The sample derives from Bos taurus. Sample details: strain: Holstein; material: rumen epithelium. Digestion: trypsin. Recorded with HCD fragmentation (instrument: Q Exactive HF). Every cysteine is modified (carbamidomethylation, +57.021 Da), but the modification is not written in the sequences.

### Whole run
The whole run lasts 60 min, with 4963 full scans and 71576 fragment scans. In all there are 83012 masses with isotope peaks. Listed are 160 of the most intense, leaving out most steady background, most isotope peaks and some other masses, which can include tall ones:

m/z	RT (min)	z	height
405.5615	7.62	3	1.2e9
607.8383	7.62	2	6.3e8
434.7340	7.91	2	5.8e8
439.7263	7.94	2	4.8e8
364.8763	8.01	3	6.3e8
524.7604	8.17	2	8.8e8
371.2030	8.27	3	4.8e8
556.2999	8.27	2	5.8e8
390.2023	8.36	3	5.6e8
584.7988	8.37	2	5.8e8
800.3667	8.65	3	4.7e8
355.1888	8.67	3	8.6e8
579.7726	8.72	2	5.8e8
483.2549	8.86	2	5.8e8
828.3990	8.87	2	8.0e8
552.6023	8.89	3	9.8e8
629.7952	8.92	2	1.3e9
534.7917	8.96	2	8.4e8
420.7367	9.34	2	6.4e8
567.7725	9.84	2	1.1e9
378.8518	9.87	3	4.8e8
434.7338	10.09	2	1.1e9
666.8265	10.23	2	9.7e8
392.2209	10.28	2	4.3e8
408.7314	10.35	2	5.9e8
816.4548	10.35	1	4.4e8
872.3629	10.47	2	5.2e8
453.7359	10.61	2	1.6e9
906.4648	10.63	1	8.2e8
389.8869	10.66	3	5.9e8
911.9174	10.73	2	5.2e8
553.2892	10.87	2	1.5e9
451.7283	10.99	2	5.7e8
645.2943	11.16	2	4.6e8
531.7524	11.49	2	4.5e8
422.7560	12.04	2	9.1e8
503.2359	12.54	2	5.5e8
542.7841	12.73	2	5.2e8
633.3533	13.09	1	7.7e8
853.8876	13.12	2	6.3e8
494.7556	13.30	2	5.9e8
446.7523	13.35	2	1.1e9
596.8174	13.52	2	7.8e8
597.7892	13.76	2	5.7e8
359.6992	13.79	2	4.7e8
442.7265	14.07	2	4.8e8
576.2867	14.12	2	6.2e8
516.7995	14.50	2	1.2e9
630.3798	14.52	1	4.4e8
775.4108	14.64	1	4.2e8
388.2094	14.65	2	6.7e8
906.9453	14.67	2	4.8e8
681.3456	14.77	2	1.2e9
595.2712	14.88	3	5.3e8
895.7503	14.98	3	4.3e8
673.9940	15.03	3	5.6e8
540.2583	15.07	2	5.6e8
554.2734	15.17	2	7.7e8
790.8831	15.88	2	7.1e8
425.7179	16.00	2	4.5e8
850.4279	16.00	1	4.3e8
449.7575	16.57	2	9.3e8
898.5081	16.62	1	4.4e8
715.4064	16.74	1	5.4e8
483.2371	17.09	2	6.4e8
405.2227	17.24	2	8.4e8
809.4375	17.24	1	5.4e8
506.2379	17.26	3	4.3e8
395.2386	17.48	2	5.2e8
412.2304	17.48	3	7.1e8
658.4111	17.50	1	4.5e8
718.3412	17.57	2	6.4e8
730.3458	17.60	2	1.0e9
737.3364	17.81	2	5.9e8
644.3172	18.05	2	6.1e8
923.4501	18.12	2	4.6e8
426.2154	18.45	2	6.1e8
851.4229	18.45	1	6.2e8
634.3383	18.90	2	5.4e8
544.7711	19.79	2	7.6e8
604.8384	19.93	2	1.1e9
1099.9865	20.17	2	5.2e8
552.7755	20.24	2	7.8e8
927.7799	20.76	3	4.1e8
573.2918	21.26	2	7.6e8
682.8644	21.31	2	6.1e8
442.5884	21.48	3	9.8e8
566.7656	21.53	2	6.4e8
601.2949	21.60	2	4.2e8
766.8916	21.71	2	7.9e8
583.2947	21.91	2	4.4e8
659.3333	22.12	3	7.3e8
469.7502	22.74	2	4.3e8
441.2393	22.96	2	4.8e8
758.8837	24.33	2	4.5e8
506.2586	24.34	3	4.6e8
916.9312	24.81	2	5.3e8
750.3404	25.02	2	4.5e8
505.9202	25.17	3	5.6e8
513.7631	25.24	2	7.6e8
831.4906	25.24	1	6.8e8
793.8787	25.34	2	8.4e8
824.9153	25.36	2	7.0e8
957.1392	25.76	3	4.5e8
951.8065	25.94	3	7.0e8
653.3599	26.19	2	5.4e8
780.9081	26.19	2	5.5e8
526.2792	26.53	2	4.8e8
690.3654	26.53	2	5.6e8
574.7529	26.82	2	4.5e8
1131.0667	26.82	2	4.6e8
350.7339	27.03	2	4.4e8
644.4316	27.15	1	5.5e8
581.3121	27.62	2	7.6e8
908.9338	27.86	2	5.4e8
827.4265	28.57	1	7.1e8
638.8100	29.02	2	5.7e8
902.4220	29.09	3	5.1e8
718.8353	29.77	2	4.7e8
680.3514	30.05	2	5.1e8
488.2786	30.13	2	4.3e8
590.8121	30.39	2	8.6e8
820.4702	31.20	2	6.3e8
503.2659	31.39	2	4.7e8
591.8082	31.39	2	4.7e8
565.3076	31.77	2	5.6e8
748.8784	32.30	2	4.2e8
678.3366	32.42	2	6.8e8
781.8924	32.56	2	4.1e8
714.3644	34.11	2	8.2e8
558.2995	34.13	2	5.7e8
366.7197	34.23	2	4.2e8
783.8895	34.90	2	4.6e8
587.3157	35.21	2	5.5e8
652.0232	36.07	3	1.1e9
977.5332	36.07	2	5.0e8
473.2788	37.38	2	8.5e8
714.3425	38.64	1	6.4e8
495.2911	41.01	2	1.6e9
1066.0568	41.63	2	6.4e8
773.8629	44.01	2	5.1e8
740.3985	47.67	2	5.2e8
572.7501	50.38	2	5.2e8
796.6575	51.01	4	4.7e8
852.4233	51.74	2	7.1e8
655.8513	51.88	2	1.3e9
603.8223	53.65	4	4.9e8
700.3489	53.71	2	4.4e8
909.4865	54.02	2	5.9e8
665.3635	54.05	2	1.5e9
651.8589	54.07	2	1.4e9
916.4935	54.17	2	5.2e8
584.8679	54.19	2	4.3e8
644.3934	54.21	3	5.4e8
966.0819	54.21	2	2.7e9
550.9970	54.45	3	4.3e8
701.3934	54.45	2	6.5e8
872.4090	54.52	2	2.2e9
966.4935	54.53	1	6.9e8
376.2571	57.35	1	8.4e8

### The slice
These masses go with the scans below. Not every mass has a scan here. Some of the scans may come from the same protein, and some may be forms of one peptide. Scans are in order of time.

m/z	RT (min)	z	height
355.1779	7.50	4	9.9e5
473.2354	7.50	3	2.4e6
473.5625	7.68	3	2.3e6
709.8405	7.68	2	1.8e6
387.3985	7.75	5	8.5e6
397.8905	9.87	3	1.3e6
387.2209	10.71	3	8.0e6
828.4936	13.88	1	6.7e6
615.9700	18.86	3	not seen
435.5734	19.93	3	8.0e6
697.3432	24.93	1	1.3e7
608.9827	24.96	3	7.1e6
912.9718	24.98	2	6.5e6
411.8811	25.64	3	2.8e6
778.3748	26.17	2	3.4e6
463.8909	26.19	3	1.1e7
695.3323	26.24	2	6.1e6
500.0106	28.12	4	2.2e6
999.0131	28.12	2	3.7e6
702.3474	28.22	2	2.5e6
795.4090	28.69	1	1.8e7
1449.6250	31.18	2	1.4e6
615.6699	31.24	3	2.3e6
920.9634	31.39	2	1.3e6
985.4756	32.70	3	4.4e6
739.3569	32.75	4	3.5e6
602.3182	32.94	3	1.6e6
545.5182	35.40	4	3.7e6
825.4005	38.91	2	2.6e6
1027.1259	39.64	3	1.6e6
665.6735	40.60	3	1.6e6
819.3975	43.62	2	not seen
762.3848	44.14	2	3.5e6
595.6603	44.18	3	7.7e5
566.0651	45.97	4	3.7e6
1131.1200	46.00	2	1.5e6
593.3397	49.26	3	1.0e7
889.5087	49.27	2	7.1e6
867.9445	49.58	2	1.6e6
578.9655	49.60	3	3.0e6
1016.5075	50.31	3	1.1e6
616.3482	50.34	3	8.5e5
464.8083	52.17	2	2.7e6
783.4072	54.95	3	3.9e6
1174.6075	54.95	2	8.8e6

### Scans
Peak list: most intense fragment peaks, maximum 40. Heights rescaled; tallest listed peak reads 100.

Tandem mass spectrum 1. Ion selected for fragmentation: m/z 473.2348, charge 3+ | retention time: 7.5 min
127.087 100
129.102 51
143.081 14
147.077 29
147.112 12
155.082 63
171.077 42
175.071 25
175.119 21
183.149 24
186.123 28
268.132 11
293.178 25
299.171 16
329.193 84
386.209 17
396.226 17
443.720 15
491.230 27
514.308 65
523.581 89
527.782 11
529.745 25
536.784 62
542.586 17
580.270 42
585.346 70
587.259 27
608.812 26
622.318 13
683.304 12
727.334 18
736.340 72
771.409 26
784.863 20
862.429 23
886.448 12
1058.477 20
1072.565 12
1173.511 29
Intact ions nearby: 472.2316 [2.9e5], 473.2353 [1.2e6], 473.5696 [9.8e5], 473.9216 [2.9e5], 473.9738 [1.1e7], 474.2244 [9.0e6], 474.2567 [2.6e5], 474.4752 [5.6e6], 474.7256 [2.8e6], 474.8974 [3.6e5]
Annotated peaks: y1-18 = 129.102 | a2 = 147.077 | y1 = 147.112 | b2 = 175.071 | y9-18(2+) = 527.782 | y9(2+) = 536.784 | y11(2+) = 622.318 | y7 = 862.429 | y9 = 1072.565
Candidate peptides: {"SSGNPLNDKDKDK": 0.90}
Protein: Basigin (BSG, F6RFP6)

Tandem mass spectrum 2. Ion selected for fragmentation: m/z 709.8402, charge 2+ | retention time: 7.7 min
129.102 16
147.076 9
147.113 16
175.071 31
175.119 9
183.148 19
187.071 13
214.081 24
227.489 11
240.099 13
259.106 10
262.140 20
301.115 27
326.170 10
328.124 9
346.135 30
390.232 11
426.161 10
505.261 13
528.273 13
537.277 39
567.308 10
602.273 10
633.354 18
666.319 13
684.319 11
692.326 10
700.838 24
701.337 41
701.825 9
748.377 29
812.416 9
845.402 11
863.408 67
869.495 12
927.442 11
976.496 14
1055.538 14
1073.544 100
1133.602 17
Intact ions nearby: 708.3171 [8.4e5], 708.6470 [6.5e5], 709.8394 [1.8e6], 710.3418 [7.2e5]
Against scan 1, the neutral mass is about 0.98 Da heavier. Shared peaks include that scan's b2 and y1. Moved by the same mass, divided by the ion's charge: that scan's y7 to 863.408, y9 to 1073.544, y9(2+) to 537.277.
Annotated peaks: y1-18 = 129.102 | a2 = 147.076 | y1 = 147.113 | b2 = 175.071 | b3-18 = 214.081 | y2 = 262.140 | PLN[+0.9840] internal = 326.170 | b4-18 = 328.124 | b4 = 346.135 | y3 = 390.232 | b5-17 = 426.161 | y4 = 505.261 | y9-18(2+) = 528.273 | y9(2+) = 537.277 | y5 = 633.354 | y12(2+) = 666.319 | PLN[+0.9840]DKD internal = 684.319 | precursor-18(2+) = 700.838 | precursor-17(2+) = 701.337 | y6 = 748.377 | y7-18 = 845.402 | y7 = 863.408 | y8 = 976.496 | y9-18 = 1055.538 | y9 = 1073.544
Candidate peptides: {"SSGNPLN[+0.9840]DKDKDK": 0.99}
Protein: Basigin (BSG, F6RFP6)

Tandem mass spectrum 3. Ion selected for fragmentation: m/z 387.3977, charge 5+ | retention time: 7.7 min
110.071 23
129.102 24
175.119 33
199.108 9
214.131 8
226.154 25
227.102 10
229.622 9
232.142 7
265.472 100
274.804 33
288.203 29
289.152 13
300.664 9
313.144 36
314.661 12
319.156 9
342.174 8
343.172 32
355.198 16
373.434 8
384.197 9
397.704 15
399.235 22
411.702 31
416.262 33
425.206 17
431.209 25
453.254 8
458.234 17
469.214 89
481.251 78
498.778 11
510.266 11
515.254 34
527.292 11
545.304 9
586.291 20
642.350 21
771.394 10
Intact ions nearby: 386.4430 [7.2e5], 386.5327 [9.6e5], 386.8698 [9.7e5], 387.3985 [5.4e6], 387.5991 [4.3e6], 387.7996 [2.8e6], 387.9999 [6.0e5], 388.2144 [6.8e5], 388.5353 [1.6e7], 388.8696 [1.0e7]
Annotated peaks: none made
Candidate peptides: unknown

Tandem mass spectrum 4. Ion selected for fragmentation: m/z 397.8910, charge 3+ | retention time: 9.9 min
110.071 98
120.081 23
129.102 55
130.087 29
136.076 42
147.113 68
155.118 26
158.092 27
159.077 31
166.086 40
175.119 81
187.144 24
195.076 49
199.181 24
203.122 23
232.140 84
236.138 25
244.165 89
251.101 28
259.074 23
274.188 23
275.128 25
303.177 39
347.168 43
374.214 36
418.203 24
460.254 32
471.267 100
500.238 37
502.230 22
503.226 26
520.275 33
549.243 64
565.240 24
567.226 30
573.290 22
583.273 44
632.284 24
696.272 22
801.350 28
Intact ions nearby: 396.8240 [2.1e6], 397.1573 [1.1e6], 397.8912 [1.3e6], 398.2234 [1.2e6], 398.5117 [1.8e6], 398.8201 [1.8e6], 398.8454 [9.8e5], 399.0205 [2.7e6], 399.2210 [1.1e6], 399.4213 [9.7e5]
Annotated peaks: imm H = 110.071 | y1-17 = 158.092 | y1 = 175.119 | y2 = 232.140 | y5(2+) = 236.138 | y3 = 303.177 | y4 = 374.214 | y5 = 471.267
Candidate peptides: {"AAIHTVQPAAGR": 0.90}
Protein: EPS8 like 1 (EPS8L1, A0ABI0P7P4)

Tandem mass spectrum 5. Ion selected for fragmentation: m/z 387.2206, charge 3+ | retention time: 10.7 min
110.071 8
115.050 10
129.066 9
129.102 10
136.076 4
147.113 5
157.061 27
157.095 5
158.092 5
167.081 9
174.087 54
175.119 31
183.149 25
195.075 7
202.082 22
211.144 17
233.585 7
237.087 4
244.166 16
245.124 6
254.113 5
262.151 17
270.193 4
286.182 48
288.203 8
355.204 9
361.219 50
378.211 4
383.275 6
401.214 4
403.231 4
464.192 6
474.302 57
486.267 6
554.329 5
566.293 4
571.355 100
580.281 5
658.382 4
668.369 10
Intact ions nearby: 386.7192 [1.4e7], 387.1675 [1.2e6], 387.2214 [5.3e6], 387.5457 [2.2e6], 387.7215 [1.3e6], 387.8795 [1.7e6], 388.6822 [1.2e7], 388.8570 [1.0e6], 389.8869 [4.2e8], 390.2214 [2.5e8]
Annotated peaks: imm Y = 136.076 | y1-17 = 158.092 | y1 = 175.119 | PI-28 internal = 183.149 | PI internal = 211.144 | y5(2+) = 286.182 | y3 = 361.219 | y7(2+) = 403.231 | y4 = 474.302 | y5-17 = 554.329 | y5 = 571.355
Candidate peptides: {"KPEYAPISVR": 0.95}
Protein: EPM2A interacting protein 1 (EPM2AIP1, A0AAA9T2N9)

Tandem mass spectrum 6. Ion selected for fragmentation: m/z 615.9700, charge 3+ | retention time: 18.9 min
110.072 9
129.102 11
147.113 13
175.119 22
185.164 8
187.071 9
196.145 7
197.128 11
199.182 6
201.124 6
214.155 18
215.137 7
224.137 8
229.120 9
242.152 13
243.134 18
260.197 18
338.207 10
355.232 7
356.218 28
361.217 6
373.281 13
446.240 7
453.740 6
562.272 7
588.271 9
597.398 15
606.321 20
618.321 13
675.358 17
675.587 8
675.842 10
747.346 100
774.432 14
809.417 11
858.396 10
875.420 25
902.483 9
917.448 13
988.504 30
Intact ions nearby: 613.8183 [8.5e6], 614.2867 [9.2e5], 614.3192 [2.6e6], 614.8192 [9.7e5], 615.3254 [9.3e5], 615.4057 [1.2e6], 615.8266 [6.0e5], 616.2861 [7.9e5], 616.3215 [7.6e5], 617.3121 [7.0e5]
Annotated peaks: none made
Candidate peptides: unidentified
A peptide near this m/z would explain some peaks: QLLQEQESVR, 2+, precursor 615.33. Ions: y1 = 175.119 | b2 = 242.152 | b3 = 355.232 | y3 = 361.217 | y5 = 618.321 | y7 = 875.420 | y8 = 988.504

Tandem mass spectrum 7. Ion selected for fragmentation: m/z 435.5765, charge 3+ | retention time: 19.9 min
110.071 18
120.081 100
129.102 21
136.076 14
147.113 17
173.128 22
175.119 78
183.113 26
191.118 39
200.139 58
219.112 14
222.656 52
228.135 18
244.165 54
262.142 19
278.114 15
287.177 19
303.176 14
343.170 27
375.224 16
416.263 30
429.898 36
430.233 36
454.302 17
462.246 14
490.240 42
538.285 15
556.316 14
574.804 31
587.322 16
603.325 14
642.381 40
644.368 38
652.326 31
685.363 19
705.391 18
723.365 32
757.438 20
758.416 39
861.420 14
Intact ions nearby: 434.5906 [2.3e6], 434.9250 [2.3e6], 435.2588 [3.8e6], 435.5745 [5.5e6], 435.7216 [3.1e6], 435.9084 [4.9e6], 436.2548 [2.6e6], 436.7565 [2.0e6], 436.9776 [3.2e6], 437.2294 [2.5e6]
Annotated peaks: imm F = 120.081 | y1 = 175.119 | y3(2+) = 222.656 | y4(2+) = 287.177 | b3 = 343.170 | precursor-17(3+) = 429.898 | precursor-17(3+) isotope = 430.233 | a4 = 462.246 | b4 = 490.240 | y4-17 = 556.316 | y9(2+) = 574.804 | b5 = 603.325 | y5-17 = 685.363 | b7 = 861.420
Candidate peptides: {"RGEFIEEIRR": 0.99}
Protein: 2'-5' oligoadenylate synthase (OAS1X, F1N009)
Further peaks fit a co-eluting peptide: FANYIDK, 2+, precursor 435.72. Ions: y1 = 147.113 | b2 = 219.112 | y2 = 262.142 | y3 = 375.224 | y4 = 538.285 | y5 = 652.326 | y6 = 723.365

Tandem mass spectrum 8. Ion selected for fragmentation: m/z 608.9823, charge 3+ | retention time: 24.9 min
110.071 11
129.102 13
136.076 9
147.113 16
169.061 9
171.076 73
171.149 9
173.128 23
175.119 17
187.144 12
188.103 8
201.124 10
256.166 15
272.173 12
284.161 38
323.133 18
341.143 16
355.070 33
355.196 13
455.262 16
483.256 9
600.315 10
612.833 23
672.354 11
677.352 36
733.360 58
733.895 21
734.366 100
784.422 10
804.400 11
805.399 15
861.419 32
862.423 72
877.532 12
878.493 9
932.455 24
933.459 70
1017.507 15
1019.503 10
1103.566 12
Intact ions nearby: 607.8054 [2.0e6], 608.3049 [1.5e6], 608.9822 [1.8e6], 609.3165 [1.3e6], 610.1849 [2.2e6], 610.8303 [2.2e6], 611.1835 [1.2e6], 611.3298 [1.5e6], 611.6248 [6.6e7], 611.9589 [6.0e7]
Annotated peaks: y1-18 = 129.102 | y1 = 147.113 | b2-18 = 169.061 | b4-18 = 341.143 | y11(2+) = 612.833 | y6 = 672.354 | y12(2+) = 677.352 | y13(2+) = 733.895 | y14(2+) = 784.422
Candidate peptides: {"EGATLEGERPLPVEAEK": 0.90}
Protein: Hepatoma-derived growth factor (HDGF, Q9XSK7)

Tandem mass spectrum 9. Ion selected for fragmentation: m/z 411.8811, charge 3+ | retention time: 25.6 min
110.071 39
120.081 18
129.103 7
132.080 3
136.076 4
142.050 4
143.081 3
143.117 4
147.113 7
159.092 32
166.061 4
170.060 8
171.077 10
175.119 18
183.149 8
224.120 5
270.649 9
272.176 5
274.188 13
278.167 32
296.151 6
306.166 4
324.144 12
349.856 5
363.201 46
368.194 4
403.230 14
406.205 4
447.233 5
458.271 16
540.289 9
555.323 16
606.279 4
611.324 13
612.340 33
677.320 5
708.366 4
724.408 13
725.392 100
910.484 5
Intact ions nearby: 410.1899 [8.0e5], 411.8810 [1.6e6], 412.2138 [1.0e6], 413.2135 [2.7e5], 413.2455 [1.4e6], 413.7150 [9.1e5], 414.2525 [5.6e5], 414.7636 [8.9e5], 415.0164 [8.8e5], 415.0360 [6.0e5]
Annotated peaks: imm H = 110.071 | imm W = 159.092 | y1 = 175.119 | y4(2+) = 270.649 | y2 = 274.188 | a2 = 296.151 | y5(2+) = 306.166 | b2 = 324.144 | y8(3+) = 349.856 | y3 = 403.230 | precursor-17(3+) = 406.205 | y7-17(2+) = 447.233 | y4 = 540.289 | y5 = 611.324 | y6 = 724.408 | y7 = 910.484
Candidate peptides: {"WHWLAHEVR": 0.99}
Protein: 2'-5' oligoadenylate synthase (OAS1X, F1N009)

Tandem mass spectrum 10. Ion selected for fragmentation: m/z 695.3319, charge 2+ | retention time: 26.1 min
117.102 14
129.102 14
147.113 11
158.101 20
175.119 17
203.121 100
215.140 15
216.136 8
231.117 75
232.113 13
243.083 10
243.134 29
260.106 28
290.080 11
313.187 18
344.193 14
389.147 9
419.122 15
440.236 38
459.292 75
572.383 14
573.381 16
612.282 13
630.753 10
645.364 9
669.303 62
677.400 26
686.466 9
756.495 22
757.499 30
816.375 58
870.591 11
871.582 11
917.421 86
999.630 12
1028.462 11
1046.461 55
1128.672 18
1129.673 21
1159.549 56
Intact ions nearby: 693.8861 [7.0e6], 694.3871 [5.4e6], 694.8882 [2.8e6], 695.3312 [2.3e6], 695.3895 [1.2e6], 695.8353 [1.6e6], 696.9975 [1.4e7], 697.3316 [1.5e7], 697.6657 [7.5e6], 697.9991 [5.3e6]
Annotated peaks: y1 = 175.119 | a2 = 203.121 | LE-28 internal = 215.140 | b2 = 231.117 | LE internal = 243.134 | y4 = 440.236 | y6 = 612.282 | y7 = 669.303 | y8 = 816.375 | y9 = 917.421 | y10-18 = 1028.462 | y10 = 1046.461 | y11 = 1159.549
Candidate peptides: {"MVLETFGGDGHAR": 0.99}
Protein: Fibrinogen alpha chain (FGA, P02672)

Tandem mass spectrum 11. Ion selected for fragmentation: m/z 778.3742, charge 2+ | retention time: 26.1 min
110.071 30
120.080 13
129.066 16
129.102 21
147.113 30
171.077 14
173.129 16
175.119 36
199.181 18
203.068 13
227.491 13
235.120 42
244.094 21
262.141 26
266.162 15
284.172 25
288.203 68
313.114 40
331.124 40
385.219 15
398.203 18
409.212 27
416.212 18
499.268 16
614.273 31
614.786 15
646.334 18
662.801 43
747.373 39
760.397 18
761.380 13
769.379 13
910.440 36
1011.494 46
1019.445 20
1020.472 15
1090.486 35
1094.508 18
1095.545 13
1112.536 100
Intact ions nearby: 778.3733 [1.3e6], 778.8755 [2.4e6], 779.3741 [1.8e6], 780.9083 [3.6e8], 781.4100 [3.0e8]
Annotated peaks: imm H = 110.071 | imm F = 120.080 | b2 = 129.066 | y1-18 = 129.102 | y1 = 147.113 | DS internal = 203.068 | b3 = 244.094 | y2-18 = 266.162 | y2 = 284.172 | b4-18 = 313.114 | b4 = 331.124 | y3 = 385.219 | y4 = 499.268 | y5 = 646.334 | y6 = 747.373 | precursor-18(2+) = 769.379 | y7 = 910.440 | y8 = 1011.494 | y9-18 = 1094.508 | y9 = 1112.536
Candidate peptides: {"GADSITTYTFNTHK": 0.99}
Protein: Centromere protein V (CENPV, G3N1U1)

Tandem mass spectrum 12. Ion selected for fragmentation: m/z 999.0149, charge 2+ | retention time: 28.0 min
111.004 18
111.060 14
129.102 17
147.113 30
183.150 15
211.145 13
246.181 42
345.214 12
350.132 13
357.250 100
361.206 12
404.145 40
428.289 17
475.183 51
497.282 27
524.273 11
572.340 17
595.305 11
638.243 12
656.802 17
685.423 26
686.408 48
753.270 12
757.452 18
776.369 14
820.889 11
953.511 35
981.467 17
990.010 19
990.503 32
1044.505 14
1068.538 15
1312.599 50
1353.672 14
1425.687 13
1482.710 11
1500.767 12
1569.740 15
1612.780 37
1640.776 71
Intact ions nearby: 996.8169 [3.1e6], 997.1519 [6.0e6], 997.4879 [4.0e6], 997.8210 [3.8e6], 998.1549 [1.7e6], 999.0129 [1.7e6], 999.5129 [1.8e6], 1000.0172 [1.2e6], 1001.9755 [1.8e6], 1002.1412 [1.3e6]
Annotated peaks: y1-18 = 129.102 | y1 = 147.113 | PL-28 internal = 183.150 | PL internal = 211.145 | y3 = 357.250 | y4 = 428.289 | b4 = 497.282 | y6 = 572.340 | b11(2+) = 656.802 | y7 = 685.423 | b14-18(2+) = 776.369 | b15(2+) = 820.889 | b8 = 953.511 | precursor-18(2+) = 990.010 | precursor-17(2+) = 990.503 | y10 = 1044.505 | b9 = 1068.538 | b11 = 1312.599 | y13-18 = 1353.672 | b12 = 1425.687 | b13 = 1482.710 | y14 = 1500.767 | b14 = 1569.740 | a15 = 1612.780 | b15 = 1640.776
Candidate peptides: {"RKPDEVLDDEDIGSAPLK": 0.99}
Protein: Basigin (BSG, F6RFP6)

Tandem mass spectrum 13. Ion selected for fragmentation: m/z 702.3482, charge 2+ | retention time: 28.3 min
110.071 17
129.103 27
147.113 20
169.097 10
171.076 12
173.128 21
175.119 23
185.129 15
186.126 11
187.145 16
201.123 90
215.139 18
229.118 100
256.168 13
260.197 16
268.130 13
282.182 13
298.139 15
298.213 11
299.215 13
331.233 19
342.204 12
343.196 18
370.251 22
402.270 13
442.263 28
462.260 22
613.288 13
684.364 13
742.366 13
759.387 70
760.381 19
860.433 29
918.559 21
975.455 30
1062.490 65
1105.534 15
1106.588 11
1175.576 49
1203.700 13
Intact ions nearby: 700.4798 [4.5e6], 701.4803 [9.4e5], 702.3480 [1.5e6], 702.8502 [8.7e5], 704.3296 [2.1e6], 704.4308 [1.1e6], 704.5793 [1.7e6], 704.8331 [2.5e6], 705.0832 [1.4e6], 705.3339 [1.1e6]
Annotated peaks: y1-18 = 129.103 | y1 = 147.113 | PA internal = 169.097 | a2 = 201.123 | b2 = 229.118 | PAE internal = 298.139 | b3 = 342.204 | y4 = 462.260 | b7 = 742.366 | y7 = 759.387 | y8 = 860.433 | y9 = 975.455 | y10 = 1062.490 | y11 = 1175.576
Candidate peptides: {"VELSDTPAESLDK": 0.99}
Protein: 2'-5' oligoadenylate synthase (OAS1X, F1N009)

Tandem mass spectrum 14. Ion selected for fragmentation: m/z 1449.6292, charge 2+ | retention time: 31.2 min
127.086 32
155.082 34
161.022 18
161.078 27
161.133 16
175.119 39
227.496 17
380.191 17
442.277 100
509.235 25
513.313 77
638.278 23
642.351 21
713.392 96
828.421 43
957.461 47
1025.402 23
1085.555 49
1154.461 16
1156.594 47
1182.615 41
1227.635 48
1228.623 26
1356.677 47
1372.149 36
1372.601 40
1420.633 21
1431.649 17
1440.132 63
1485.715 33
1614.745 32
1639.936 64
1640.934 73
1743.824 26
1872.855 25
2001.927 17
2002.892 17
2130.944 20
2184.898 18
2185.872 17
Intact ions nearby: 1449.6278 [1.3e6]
Annotated peaks: a2 = 127.086 | b2 = 155.082 | y1 = 175.119 | b4 = 380.191 | y4 = 442.277 | b5 = 509.235 | y5 = 513.313 | b6 = 638.278 | y6 = 642.351 | y7 = 713.392 | y8 = 828.421 | y9 = 957.461 | b9 = 1025.402 | y10 = 1085.555 | b10 = 1154.461 | y11 = 1156.594 | y12 = 1227.635 | y13 = 1356.677 | y25(2+) = 1420.633 | precursor-18(2+) = 1440.132 | y14 = 1485.715 | y15 = 1614.745 | y16 = 1743.824 | y17 = 1872.855 | y18 = 2001.927 | y19 = 2130.944 | b19 = 2184.898
Candidate peptides: {"GPPQEEEEEEEEEEAAKEDAEAPGLR isolated at M+1": 0.99}
Protein: Hepatoma-derived growth factor (HDGF, Q9XSK7)

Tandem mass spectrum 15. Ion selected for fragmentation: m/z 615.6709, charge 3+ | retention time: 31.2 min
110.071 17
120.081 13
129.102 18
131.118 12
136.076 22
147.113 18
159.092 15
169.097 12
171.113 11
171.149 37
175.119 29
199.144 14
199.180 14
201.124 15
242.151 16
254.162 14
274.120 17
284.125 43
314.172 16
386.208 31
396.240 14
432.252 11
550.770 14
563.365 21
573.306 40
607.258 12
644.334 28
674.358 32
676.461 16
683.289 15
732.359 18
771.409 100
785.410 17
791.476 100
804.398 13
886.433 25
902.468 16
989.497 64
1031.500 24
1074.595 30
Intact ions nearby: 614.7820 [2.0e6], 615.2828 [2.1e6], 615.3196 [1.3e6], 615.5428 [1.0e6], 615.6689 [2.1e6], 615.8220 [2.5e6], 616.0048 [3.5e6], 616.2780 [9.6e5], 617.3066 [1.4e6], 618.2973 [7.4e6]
Annotated peaks: PA internal = 169.097 | VA internal = 171.113 | y1 = 175.119 | b2 = 254.162 | DPA internal = 284.125 | y8(2+) = 386.208 | b7(2+) = 396.240 | b5 = 563.365 | y6 = 573.306 | y7 = 674.358 | y8 = 771.409 | b7 = 791.476 | y9 = 886.433 | b10 = 1074.595
Candidate peptides: {"PRPVILDPADPTGNVAGR": 0.99}
Protein: 2'-5' oligoadenylate synthase (OAS1X, F1N009)

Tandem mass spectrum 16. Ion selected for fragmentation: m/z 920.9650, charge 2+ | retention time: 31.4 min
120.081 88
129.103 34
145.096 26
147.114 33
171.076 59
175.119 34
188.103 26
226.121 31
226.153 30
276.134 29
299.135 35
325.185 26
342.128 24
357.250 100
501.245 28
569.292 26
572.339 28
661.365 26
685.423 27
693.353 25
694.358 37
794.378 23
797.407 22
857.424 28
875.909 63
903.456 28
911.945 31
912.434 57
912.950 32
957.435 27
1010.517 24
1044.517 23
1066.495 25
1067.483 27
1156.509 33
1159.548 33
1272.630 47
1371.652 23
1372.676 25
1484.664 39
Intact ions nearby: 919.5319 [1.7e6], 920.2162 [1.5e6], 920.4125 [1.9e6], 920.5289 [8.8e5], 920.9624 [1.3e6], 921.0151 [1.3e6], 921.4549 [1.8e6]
Against scan 12, this peptide measures about 156.10 Da lighter. Recurring here: scan 12's y1, y3, y6, y7 and y10. Shifted by that mass: that scan's b8 to 797.407 (b7 here), b9 to 912.434 (b8 here), b11 to 1156.509 (b10 here), b15 to 1484.664 (b14 here).
Annotated peaks: y1-18 = 129.103 | y1 = 147.114 | b2 = 226.153 | PDE internal = 342.128 | y3 = 357.250 | b5 = 569.292 | y6 = 572.339 | y7 = 685.423 | b7 = 797.407 | precursor-18(2+) = 911.945 | b8 = 912.434 | y10 = 1044.517 | b10 = 1156.509 | y11 = 1159.548 | y12 = 1272.630 | b14 = 1484.664
Candidate peptides: {"KPDEVLDDEDIGSAPLK": 0.99}
Protein: Basigin (BSG, F6RFP6)

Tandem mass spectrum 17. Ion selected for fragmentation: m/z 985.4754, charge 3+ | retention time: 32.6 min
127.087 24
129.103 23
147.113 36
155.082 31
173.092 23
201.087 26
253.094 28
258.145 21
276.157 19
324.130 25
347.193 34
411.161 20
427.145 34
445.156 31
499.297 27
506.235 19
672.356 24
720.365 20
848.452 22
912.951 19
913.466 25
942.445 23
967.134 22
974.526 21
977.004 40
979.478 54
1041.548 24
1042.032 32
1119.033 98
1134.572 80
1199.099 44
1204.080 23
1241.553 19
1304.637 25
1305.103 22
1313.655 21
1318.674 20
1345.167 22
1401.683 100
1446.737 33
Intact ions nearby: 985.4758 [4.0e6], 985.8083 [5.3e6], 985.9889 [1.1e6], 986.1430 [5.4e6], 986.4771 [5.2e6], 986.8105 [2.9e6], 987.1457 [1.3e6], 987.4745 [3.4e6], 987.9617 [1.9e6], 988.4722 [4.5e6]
Annotated peaks: y1-18 = 129.103 | y1 = 147.113 | a2 = 173.092 | b2 = 201.087 | y2-18 = 258.145 | y2 = 276.157 | y3 = 347.193 | b4-18 = 427.145 | b4 = 445.156 | y6 = 672.356 | y16(2+) = 848.452 | y18(2+) = 977.004 | precursor-18(3+) = 979.478 | y19(2+) = 1041.548 | y21(2+) = 1134.572 | y22(2+) = 1199.099 | b24(2+) = 1304.637
Candidate peptides: {"EAEDLEGEEKEGATLEGERPLPVEAEK": 0.90}
Protein: Hepatoma-derived growth factor (HDGF, Q9XSK7)

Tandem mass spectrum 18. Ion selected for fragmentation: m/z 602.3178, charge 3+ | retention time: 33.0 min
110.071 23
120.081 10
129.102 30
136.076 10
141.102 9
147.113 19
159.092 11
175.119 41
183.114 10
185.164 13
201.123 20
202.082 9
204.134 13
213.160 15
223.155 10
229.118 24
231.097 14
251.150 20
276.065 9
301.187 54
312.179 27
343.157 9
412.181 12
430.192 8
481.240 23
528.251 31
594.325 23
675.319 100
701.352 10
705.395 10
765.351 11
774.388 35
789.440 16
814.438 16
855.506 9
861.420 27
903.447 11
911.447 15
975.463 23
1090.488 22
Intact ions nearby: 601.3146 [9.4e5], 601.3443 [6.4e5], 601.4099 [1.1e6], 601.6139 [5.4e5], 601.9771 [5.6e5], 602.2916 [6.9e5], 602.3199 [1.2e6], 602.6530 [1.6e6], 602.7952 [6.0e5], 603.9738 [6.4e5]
Annotated peaks: imm H = 110.071 | y1-18 = 129.102 | y1 = 147.113 | y2 = 204.134 | b2 = 231.097 | y3 = 301.187 | b4 = 481.240 | b5 = 594.325
Candidate peptides: {"TELHIPNVDLKEDPGK": 0.90}
Protein: Basigin (BSG, F6RFP6)

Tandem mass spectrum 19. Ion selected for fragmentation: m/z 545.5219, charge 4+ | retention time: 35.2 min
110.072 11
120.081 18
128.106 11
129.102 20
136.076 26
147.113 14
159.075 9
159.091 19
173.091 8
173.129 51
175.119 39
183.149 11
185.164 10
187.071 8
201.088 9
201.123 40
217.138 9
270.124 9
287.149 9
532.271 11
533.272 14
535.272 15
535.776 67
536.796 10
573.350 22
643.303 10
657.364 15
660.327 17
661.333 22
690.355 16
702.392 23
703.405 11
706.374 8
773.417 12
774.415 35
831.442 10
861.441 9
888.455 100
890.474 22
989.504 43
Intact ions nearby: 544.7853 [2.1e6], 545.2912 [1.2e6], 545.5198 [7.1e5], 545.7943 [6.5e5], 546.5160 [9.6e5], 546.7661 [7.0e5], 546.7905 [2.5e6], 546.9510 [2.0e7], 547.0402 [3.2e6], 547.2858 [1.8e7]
Annotated peaks: imm H = 110.072 | y1-18 = 129.102 | imm Y = 136.076 | y1 = 147.113 | y11(2+) = 535.272 | b6 = 706.374
Candidate peptides: {"KSDIYVCMISSAHNVAAQGK": 0.60, "something unlisted": 0.40}
Protein: Rab GDP dissociation inhibitor beta (GDI2, P50397), if the peptide is right
Further peaks fit a co-eluting peptide: VTGEEWLVR, 2+, precursor 544.79. Ions: y1 = 175.119 | b2 = 201.123 | y4 = 573.350 | y5 = 702.392 | y6 = 831.442 | y7 = 888.455 | y8 = 989.504

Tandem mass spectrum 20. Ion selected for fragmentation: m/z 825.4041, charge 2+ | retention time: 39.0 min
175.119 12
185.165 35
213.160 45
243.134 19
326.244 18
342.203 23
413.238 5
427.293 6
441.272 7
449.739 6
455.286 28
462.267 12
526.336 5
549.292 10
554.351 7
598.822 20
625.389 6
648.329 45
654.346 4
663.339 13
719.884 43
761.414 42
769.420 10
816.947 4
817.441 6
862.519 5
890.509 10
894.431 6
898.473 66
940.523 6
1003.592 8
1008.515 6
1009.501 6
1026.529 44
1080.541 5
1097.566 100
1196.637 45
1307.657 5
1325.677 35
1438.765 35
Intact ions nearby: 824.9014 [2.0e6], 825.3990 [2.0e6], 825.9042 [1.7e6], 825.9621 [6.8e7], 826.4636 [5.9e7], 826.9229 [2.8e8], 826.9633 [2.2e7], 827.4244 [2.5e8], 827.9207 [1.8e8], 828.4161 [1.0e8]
Annotated peaks: y1 = 175.119 | y7 = 894.431
Candidate peptides: {"FIEDHLLSNEEFR isolated at M+1": 0.50, "something unlisted": 0.50}
Protein: 2'-5' oligoadenylate synthase (OAS1X, F1N009), if the peptide is right

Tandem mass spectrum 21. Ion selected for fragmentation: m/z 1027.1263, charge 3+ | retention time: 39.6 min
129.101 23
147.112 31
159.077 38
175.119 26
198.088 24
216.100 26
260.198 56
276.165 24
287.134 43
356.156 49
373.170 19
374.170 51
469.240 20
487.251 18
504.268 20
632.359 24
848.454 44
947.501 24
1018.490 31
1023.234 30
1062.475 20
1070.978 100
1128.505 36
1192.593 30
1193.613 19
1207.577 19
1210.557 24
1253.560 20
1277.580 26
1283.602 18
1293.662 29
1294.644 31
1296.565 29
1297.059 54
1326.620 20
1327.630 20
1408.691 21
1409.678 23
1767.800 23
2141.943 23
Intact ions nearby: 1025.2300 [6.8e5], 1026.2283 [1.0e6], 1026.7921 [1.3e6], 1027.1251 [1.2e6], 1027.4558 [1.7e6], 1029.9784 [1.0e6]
Annotated peaks: y1-18 = 129.101 | y1 = 147.112 | b2 = 159.077 | QS-18 internal = 198.088 | QS internal = 216.100 | y2 = 260.198 | b3 = 287.134 | b4-18 = 356.156 | b4 = 374.170 | b5-18 = 469.240 | b5 = 487.251 | y4 = 504.268 | y5 = 632.359 | y8 = 947.501 | y19-17(2+) = 1062.475 | y19(2+) = 1070.978 | y20(2+) = 1128.505 | y11 = 1192.593 | y22(2+) = 1253.560 | y12 = 1293.662 | y23(2+) = 1297.059 | y13 = 1408.691 | y16 = 1767.800
Candidate peptides: {"SAQSLSSYN[+0.9840]PFEDEDDTGSTVSEKEDIK": 0.45, "SAQSLSSYNPFEDEDDTGSTVSEKEDIK isolated at M+1": 0.45}
Protein: Protein kinase C and casein kinase substrate in neurons 2 (PACSIN2, Q1RMR9)

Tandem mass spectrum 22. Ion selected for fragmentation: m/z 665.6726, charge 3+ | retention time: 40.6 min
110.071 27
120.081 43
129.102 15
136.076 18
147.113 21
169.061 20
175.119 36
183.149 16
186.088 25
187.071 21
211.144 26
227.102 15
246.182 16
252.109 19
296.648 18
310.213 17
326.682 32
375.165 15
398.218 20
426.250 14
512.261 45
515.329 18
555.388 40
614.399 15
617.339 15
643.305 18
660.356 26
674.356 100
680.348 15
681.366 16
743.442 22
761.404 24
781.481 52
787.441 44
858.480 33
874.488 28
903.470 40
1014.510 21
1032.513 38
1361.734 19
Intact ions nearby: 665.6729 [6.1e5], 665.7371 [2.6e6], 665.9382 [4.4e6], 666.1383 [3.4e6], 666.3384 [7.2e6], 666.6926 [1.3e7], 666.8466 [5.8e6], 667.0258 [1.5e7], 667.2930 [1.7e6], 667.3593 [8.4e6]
Annotated peaks: imm H = 110.071 | imm Y = 136.076 | b2-17 = 169.061 | y1 = 175.119 | b2 = 186.088 | PYN internal = 375.165 | y4 = 426.250 | y6 = 660.356 | y12(2+) = 681.366 | y7 = 761.404 | y8 = 874.488 | y12 = 1361.734
Candidate peptides: {"GQEGYVPYNILTPHPGPR": 0.90}
Protein: EPS8 like 1 (EPS8L1, A0ABI0P7P4)

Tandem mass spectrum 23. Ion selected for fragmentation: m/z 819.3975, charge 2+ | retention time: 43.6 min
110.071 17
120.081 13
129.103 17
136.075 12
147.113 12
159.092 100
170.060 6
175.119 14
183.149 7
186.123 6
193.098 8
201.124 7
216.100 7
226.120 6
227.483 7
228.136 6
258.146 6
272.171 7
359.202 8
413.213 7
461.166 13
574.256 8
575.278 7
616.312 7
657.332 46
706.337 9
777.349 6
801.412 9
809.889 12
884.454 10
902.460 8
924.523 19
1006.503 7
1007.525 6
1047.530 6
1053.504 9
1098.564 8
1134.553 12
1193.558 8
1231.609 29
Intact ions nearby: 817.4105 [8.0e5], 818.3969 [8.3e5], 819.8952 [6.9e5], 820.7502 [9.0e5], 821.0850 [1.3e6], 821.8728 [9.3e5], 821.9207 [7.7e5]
Annotated peaks: imm H = 110.071 | imm F = 120.081 | y1-18 = 129.103 | imm Y = 136.075 | y1 = 147.113 | imm W = 159.092 | a2 = 193.098 | NI internal = 228.136 | y2-18 = 258.146 | y3 = 413.213 | PSYNI internal = 575.278 | y10(2+) = 616.312 | y5 = 657.332 | y7 = 884.454 | y8 = 1047.530 | y9 = 1134.553 | y10 = 1231.609
Candidate peptides: {"GYWPSYNIPFHEK": 0.90}
Protein: Phospholipase B-like 1 (PLBD1, Q9GL30)

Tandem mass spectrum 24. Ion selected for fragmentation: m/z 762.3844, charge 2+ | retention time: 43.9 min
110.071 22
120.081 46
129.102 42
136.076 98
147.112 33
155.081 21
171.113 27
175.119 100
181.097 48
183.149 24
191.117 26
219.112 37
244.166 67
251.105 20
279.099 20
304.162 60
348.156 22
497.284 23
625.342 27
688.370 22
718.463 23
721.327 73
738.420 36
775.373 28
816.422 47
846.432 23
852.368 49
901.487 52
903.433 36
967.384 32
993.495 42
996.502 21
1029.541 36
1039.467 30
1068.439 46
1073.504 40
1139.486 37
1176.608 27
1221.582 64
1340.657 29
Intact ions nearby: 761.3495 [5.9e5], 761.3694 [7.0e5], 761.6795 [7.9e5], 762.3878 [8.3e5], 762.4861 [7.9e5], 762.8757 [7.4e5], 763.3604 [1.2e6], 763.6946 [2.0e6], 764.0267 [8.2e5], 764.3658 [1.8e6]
Annotated peaks: imm F = 120.081 | imm Y = 136.076 | y1 = 175.119 | a2 = 191.117 | b2 = 219.112 | b3 = 348.156 | y5 = 497.284 | y6 = 625.342 | y7 = 738.420 | y8 = 901.487 | y9 = 1029.541 | y10 = 1176.608
Candidate peptides: {"FAEFQYLQAGPPR": 0.99}
Protein: Cell cycle and apoptosis regulator 2 (CCAR2, E1B9H3)

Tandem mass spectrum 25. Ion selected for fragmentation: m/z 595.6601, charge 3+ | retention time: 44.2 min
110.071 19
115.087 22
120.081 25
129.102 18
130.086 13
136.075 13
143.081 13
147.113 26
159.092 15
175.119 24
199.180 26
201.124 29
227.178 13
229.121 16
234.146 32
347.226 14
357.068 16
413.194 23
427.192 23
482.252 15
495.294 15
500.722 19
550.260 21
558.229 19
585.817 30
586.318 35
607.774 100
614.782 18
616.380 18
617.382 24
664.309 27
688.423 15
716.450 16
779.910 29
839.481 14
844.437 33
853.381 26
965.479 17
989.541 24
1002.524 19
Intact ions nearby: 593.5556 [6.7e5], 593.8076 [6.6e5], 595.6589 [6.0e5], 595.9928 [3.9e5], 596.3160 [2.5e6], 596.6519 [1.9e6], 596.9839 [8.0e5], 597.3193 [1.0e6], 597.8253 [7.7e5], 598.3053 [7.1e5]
Annotated peaks: imm H = 110.071 | a2 = 115.087 | y1-18 = 129.102 | y1-17 = 130.086 | imm Y = 136.075 | b2 = 143.081 | y1 = 147.113 | y7 = 839.481 | y8 = 1002.524
Candidate peptides: {"AAGTAGQLLYSNLQHLK": 0.75, "something unlisted": 0.25}
Protein: ETS homologous factor (EHF, Q32LN0), if the peptide is right

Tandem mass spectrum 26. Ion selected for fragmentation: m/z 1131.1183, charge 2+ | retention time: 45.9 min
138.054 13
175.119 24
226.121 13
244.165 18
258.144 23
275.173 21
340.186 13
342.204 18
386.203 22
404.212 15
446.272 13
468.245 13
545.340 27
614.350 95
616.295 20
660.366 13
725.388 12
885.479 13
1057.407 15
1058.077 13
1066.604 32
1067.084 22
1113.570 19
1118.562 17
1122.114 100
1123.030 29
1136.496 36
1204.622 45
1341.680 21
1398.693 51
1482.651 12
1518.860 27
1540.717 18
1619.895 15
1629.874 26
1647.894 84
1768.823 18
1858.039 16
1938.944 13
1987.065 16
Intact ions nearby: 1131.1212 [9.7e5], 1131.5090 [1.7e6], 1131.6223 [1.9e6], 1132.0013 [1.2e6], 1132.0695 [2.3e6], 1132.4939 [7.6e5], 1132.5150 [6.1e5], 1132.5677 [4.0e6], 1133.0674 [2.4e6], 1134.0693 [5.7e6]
Annotated peaks: y2-17 = 258.144 | y2 = 275.173 | LEP internal = 340.186 | y3-18 = 386.203 | y3 = 404.212 | PIEQ internal = 468.245 | y5 = 614.350 | y6-18 = 725.388 | b18(2+) = 1058.077 | y18(2+) = 1066.604 | precursor-18(2+) = 1122.114 | b13 = 1518.860 | a14 = 1619.895 | b14-18 = 1629.874 | b14 = 1647.894 | b16 = 1858.039 | b17 = 1987.065
Candidate peptides: {"EPEKEIRPALELLEPIEQK": 0.90}
Protein: Rab GDP dissociation inhibitor beta (GDI2, P50397)

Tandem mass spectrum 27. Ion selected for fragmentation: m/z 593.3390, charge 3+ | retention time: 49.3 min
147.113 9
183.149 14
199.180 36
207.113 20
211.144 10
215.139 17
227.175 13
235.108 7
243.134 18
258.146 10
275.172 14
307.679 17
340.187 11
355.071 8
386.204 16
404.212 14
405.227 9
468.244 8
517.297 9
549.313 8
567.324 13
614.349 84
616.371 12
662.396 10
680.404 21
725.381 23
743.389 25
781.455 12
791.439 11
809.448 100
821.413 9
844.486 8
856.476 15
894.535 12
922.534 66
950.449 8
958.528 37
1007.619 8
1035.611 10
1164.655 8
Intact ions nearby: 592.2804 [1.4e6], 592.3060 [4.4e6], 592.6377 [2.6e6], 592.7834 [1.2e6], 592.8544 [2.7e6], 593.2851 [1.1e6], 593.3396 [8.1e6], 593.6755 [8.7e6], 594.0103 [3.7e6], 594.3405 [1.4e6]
Relative to scan 26, this peptide measures about 483.23 Da lighter. Recurring here: that scan's y2, y3 and y5. Moved by the same mass: that scan's b13 to 1035.611 (b9 here), b14 to 1164.655 (b10 here).
Annotated peaks: y1 = 147.113 | PI-28 internal = 183.149 | LL-28 internal = 199.180 | PI internal = 211.144 | a2 = 215.139 | LL internal = 227.175 | b2 = 243.134 | y2-17 = 258.146 | y2 = 275.172 | y5(2+) = 307.679 | LEP internal = 340.187 | y3-18 = 386.204 | y3 = 404.212 | b7(2+) = 405.227 | PIEQ internal = 468.244 | y4 = 517.297 | b5-18 = 549.313 | b5 = 567.324 | y5 = 614.349 | b6-18 = 662.396 | b6 = 680.404 | y6-18 = 725.381 | y6 = 743.389 | a7 = 781.455 | b7-18 = 791.439 | b7 = 809.448 | y7 = 856.476 | a8 = 894.535 | b8 = 922.534 | a9 = 1007.619 | b9 = 1035.611 | b10 = 1164.655
Candidate peptides: {"EIRPALELLEPIEQK": 0.99}
Protein: Rab GDP dissociation inhibitor beta (GDI2, P50397)

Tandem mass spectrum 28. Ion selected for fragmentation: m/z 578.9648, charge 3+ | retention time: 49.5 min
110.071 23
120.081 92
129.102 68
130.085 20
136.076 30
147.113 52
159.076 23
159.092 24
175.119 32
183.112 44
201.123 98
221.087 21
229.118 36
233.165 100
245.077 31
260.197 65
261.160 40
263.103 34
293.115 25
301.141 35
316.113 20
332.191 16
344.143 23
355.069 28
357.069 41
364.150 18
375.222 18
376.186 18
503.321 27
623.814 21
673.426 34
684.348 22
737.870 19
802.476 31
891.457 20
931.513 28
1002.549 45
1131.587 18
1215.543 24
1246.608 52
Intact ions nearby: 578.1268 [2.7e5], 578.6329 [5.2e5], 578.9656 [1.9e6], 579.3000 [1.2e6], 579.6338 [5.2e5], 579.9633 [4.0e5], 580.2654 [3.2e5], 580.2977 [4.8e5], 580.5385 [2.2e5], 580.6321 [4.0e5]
Annotated peaks: imm F = 120.081 | y1-18 = 129.102 | y1-17 = 130.085 | y1 = 147.113 | DI-28 internal = 201.123 | DI internal = 229.118 | a2 = 233.165 | DE internal = 245.077 | y2 = 260.197 | b2 = 261.160 | FD internal = 263.103 | DEA internal = 316.113 | DID internal = 344.143 | y3 = 375.222 | b3 = 376.186 | y4 = 503.321 | y11(2+) = 623.814 | y6 = 673.426 | y13(2+) = 737.870 | y7 = 802.476 | y8 = 931.513 | y9 = 1002.549 | y10 = 1131.587 | y11 = 1246.608
Candidate peptides: {"IFDIDEAEEGIKDLK": 0.99}
Protein: Eukaryotic translation initiation factor 2 subunit 2 (EIF2S2, Q5E9D0)

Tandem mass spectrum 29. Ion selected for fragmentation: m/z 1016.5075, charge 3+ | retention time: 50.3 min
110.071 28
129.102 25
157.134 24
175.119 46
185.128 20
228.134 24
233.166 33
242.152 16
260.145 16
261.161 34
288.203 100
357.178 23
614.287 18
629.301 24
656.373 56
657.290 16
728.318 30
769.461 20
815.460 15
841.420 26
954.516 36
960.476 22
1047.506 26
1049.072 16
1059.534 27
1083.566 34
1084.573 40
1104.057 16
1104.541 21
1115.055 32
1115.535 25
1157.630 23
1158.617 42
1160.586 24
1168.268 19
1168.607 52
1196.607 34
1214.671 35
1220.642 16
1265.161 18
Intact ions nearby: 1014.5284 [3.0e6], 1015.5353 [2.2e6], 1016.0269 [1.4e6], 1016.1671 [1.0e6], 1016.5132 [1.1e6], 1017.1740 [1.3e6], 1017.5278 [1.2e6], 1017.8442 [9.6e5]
Annotated peaks: imm H = 110.071 | AL-28 internal = 157.134 | y1 = 175.119 | AL internal = 185.128 | b2 = 228.134 | AIG internal = 242.152 | y2 = 288.203 | b3 = 357.178 | a5 = 629.301 | y6 = 656.373 | b5 = 657.290 | y7 = 769.461 | b7 = 841.420 | b8 = 954.516 | b19(2+) = 1047.506 | b9 = 1083.566 | b9 isotope = 1084.573 | y21(2+) = 1104.057 | y22(2+) = 1160.586 | y11 = 1220.642
Candidate peptides: {"VQEYHALLETLGGAEESHENAIGPVDLR": 0.90}
Protein: LDL receptor related protein associated protein 1 (LRPAP1, A0A3Q1MD85)

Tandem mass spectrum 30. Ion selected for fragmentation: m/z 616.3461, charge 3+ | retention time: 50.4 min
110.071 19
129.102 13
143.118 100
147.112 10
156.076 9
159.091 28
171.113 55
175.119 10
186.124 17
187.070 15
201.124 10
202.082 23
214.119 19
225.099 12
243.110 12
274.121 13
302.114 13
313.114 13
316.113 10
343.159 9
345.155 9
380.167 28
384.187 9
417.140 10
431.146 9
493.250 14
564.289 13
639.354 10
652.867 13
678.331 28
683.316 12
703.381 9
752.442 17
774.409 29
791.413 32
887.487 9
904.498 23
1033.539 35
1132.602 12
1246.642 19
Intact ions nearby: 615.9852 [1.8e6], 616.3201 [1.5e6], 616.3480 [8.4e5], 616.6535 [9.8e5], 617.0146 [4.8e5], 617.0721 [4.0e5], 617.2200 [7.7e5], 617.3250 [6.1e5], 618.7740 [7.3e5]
Annotated peaks: imm H = 110.071 | y1-18 = 129.102 | y1 = 147.112 | b4 = 380.167 | y6 = 639.354 | b7 = 683.316 | y7 = 752.442
Candidate peptides: {"GHQGFGVLSVILANHAVK": 0.90}
Protein: Ubiquitin protein ligase E3 component n-recognin 4 (UBR4, A0AAA9TU63)

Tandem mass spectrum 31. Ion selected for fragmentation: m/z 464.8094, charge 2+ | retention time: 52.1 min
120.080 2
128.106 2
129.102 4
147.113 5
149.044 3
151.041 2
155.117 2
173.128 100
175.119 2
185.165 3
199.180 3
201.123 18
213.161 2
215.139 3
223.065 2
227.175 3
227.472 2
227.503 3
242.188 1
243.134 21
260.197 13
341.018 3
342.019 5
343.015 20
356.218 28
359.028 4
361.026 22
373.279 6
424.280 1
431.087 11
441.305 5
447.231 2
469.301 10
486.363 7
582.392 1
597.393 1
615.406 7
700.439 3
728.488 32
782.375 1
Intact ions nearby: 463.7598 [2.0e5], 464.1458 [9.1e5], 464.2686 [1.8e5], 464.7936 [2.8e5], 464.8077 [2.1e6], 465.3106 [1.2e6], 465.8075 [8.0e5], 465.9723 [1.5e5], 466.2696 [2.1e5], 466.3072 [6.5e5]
Annotated peaks: y1-18 = 129.102 | y1 = 147.113 | a2 = 173.128 | VL-28 internal = 185.165 | LI-28 internal = 199.180 | b2 = 201.123 | VL internal = 213.161 | LE-28 internal = 215.139 | LI internal = 227.175 | y2-18 = 242.188 | LE internal = 243.134 | y2 = 260.197 | LEL internal = 356.218 | y3 = 373.279 | LELI internal = 469.301 | y4 = 486.363 | y5-18 = 597.393 | y5 = 615.406 | y6 = 728.488
Candidate peptides: {"TVLELILK": 0.99}
Protein: 2'-5' oligoadenylate synthase (OAS1X, F1N009)

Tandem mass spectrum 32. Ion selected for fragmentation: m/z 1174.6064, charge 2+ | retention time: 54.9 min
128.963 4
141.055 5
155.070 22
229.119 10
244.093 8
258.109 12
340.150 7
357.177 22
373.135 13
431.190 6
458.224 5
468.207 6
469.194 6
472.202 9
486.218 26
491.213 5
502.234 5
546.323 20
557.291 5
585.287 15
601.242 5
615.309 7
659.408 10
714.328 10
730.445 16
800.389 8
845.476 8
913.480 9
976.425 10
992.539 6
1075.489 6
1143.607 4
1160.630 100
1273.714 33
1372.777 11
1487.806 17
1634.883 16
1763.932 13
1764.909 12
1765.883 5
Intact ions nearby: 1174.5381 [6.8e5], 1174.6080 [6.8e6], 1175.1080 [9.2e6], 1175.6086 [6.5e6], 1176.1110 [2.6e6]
Annotated peaks: b2 = 229.119 | DQ internal = 244.093 | QE internal = 258.109 | b3-17 = 340.150 | b3 = 357.177 | DQE internal = 373.135 | PAFD internal = 431.190 | a4 = 458.224 | b4-18 = 468.207 | b4-17 = 469.194 | DQEV internal = 472.202 | b4 = 486.218 | VEFD internal = 491.213 | y5 = 546.323 | a5 = 557.291 | b5 = 585.287 | PAFDAL internal = 615.309 | y6 = 659.408 | b6 = 714.328 | y7 = 730.445 | y8 = 845.476 | b8 = 976.425 | y9 = 992.539 | b9 = 1075.489 | y11-17 = 1143.607 | y11 = 1160.630 | y12 = 1273.714 | y13 = 1372.777 | y14 = 1487.806 | y15 = 1634.883 | y16 = 1763.932
Candidate peptides: {"LDQEVEFDVLPAFDALGQLTK": 0.99}
Protein: 2'-5' oligoadenylate synthase (OAS1X, F1N009)

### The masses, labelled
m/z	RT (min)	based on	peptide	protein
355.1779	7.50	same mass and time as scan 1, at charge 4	SSGNPLNDKDKDK	BSG
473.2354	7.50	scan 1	SSGNPLNDKDKDK	BSG
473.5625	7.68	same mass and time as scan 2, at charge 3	SSGNPLN[+0.9840]DKDKDK	BSG
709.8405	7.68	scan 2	SSGNPLN[+0.9840]DKDKDK	BSG
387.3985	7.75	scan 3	unassigned	-
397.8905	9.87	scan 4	AAIHTVQPAAGR	EPS8L1
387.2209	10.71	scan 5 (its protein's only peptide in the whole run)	KPEYAPISVR	EPM2AIP1 (rests on one peptide)
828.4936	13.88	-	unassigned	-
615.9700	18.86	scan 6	unassigned	-
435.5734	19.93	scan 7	RGEFIEEIRR	OAS1X
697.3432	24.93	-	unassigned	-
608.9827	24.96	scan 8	EGATLEGERPLPVEAEK	HDGF
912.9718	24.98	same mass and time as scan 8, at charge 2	EGATLEGERPLPVEAEK	HDGF
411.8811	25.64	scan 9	WHWLAHEVR	OAS1X
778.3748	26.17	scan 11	GADSITTYTFNTHK	CENPV
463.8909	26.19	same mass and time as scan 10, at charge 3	MVLETFGGDGHAR	FGA
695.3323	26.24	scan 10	MVLETFGGDGHAR	FGA
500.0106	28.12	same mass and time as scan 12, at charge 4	RKPDEVLDDEDIGSAPLK	BSG
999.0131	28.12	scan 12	RKPDEVLDDEDIGSAPLK	BSG
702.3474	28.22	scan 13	VELSDTPAESLDK	OAS1X
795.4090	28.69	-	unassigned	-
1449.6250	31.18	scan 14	GPPQEEEEEEEEEEAAKEDAEAPGLR isolated at M+1	HDGF
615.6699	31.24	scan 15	PRPVILDPADPTGNVAGR	OAS1X
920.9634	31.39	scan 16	KPDEVLDDEDIGSAPLK	BSG
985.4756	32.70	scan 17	EAEDLEGEEKEGATLEGERPLPVEAEK	HDGF
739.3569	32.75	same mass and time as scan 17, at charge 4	EAEDLEGEEKEGATLEGERPLPVEAEK	HDGF
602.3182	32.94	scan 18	TELHIPNVDLKEDPGK	BSG
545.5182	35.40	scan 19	KSDIYVCMISSAHNVAAQGK (uncertain)	GDI2, if the peptide is right
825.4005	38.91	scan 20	FIEDHLLSNEEFR isolated at M+1 (only a guess)	OAS1X, if the peptide is right
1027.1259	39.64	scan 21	SAQSLSSYN[+0.9840]PFEDEDDTGSTVSEKEDIK (uncertain)	PACSIN2
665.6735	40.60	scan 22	GQEGYVPYNILTPHPGPR	EPS8L1
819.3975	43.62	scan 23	GYWPSYNIPFHEK	PLBD1
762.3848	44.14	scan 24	FAEFQYLQAGPPR	CCAR2
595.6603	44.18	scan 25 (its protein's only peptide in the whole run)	AAGTAGQLLYSNLQHLK (uncertain)	EHF, if the peptide is right (rests on one peptide)
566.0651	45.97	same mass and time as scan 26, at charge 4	EPEKEIRPALELLEPIEQK	GDI2
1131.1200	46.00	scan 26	EPEKEIRPALELLEPIEQK	GDI2
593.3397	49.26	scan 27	EIRPALELLEPIEQK	GDI2
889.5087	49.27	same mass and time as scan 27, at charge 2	EIRPALELLEPIEQK	GDI2
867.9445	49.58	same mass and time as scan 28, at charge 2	IFDIDEAEEGIKDLK	EIF2S2
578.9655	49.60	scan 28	IFDIDEAEEGIKDLK	EIF2S2
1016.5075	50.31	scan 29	VQEYHALLETLGGAEESHENAIGPVDLR	LRPAP1
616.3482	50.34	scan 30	GHQGFGVLSVILANHAVK	UBR4
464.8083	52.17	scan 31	TVLELILK	OAS1X
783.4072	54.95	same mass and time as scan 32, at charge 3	LDQEVEFDVLPAFDALGQLTK	OAS1X
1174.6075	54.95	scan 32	LDQEVEFDVLPAFDALGQLTK	OAS1X

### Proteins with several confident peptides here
- Scans 1, 2, 12, 16 and 18: 4 peptides of Basigin (BSG, F6RFP6). These scans cover residues 216-231 and 282-312 of its 320 residues.
- Scans 4 and 22: 2 peptides of EPS8 like 1 (EPS8L1, A0ABI0P7P4). These scans cover residues 260-271 and 583-600 of its 814 residues.
- Scans 7, 9, 13, 15, 31 and 32: 6 peptides of 2'-5' oligoadenylate synthase (OAS1X, F1N009). These scans cover residues 2-14, 93-102, 139-159, 256-263, 293-310 and 315-323 of its 383 residues. Scan 20 may belong here too.
- Scans 8, 14 and 17: 3 peptides of Hepatoma-derived growth factor (HDGF, Q9XSK7). These scans cover residues 171-197 and 209-234 of its 239 residues.
- Scans 26 and 27: 2 peptides of Rab GDP dissociation inhibitor beta (GDI2, P50397). These scans cover residues 361-379 of its 445 residues. Scan 19 may belong here too.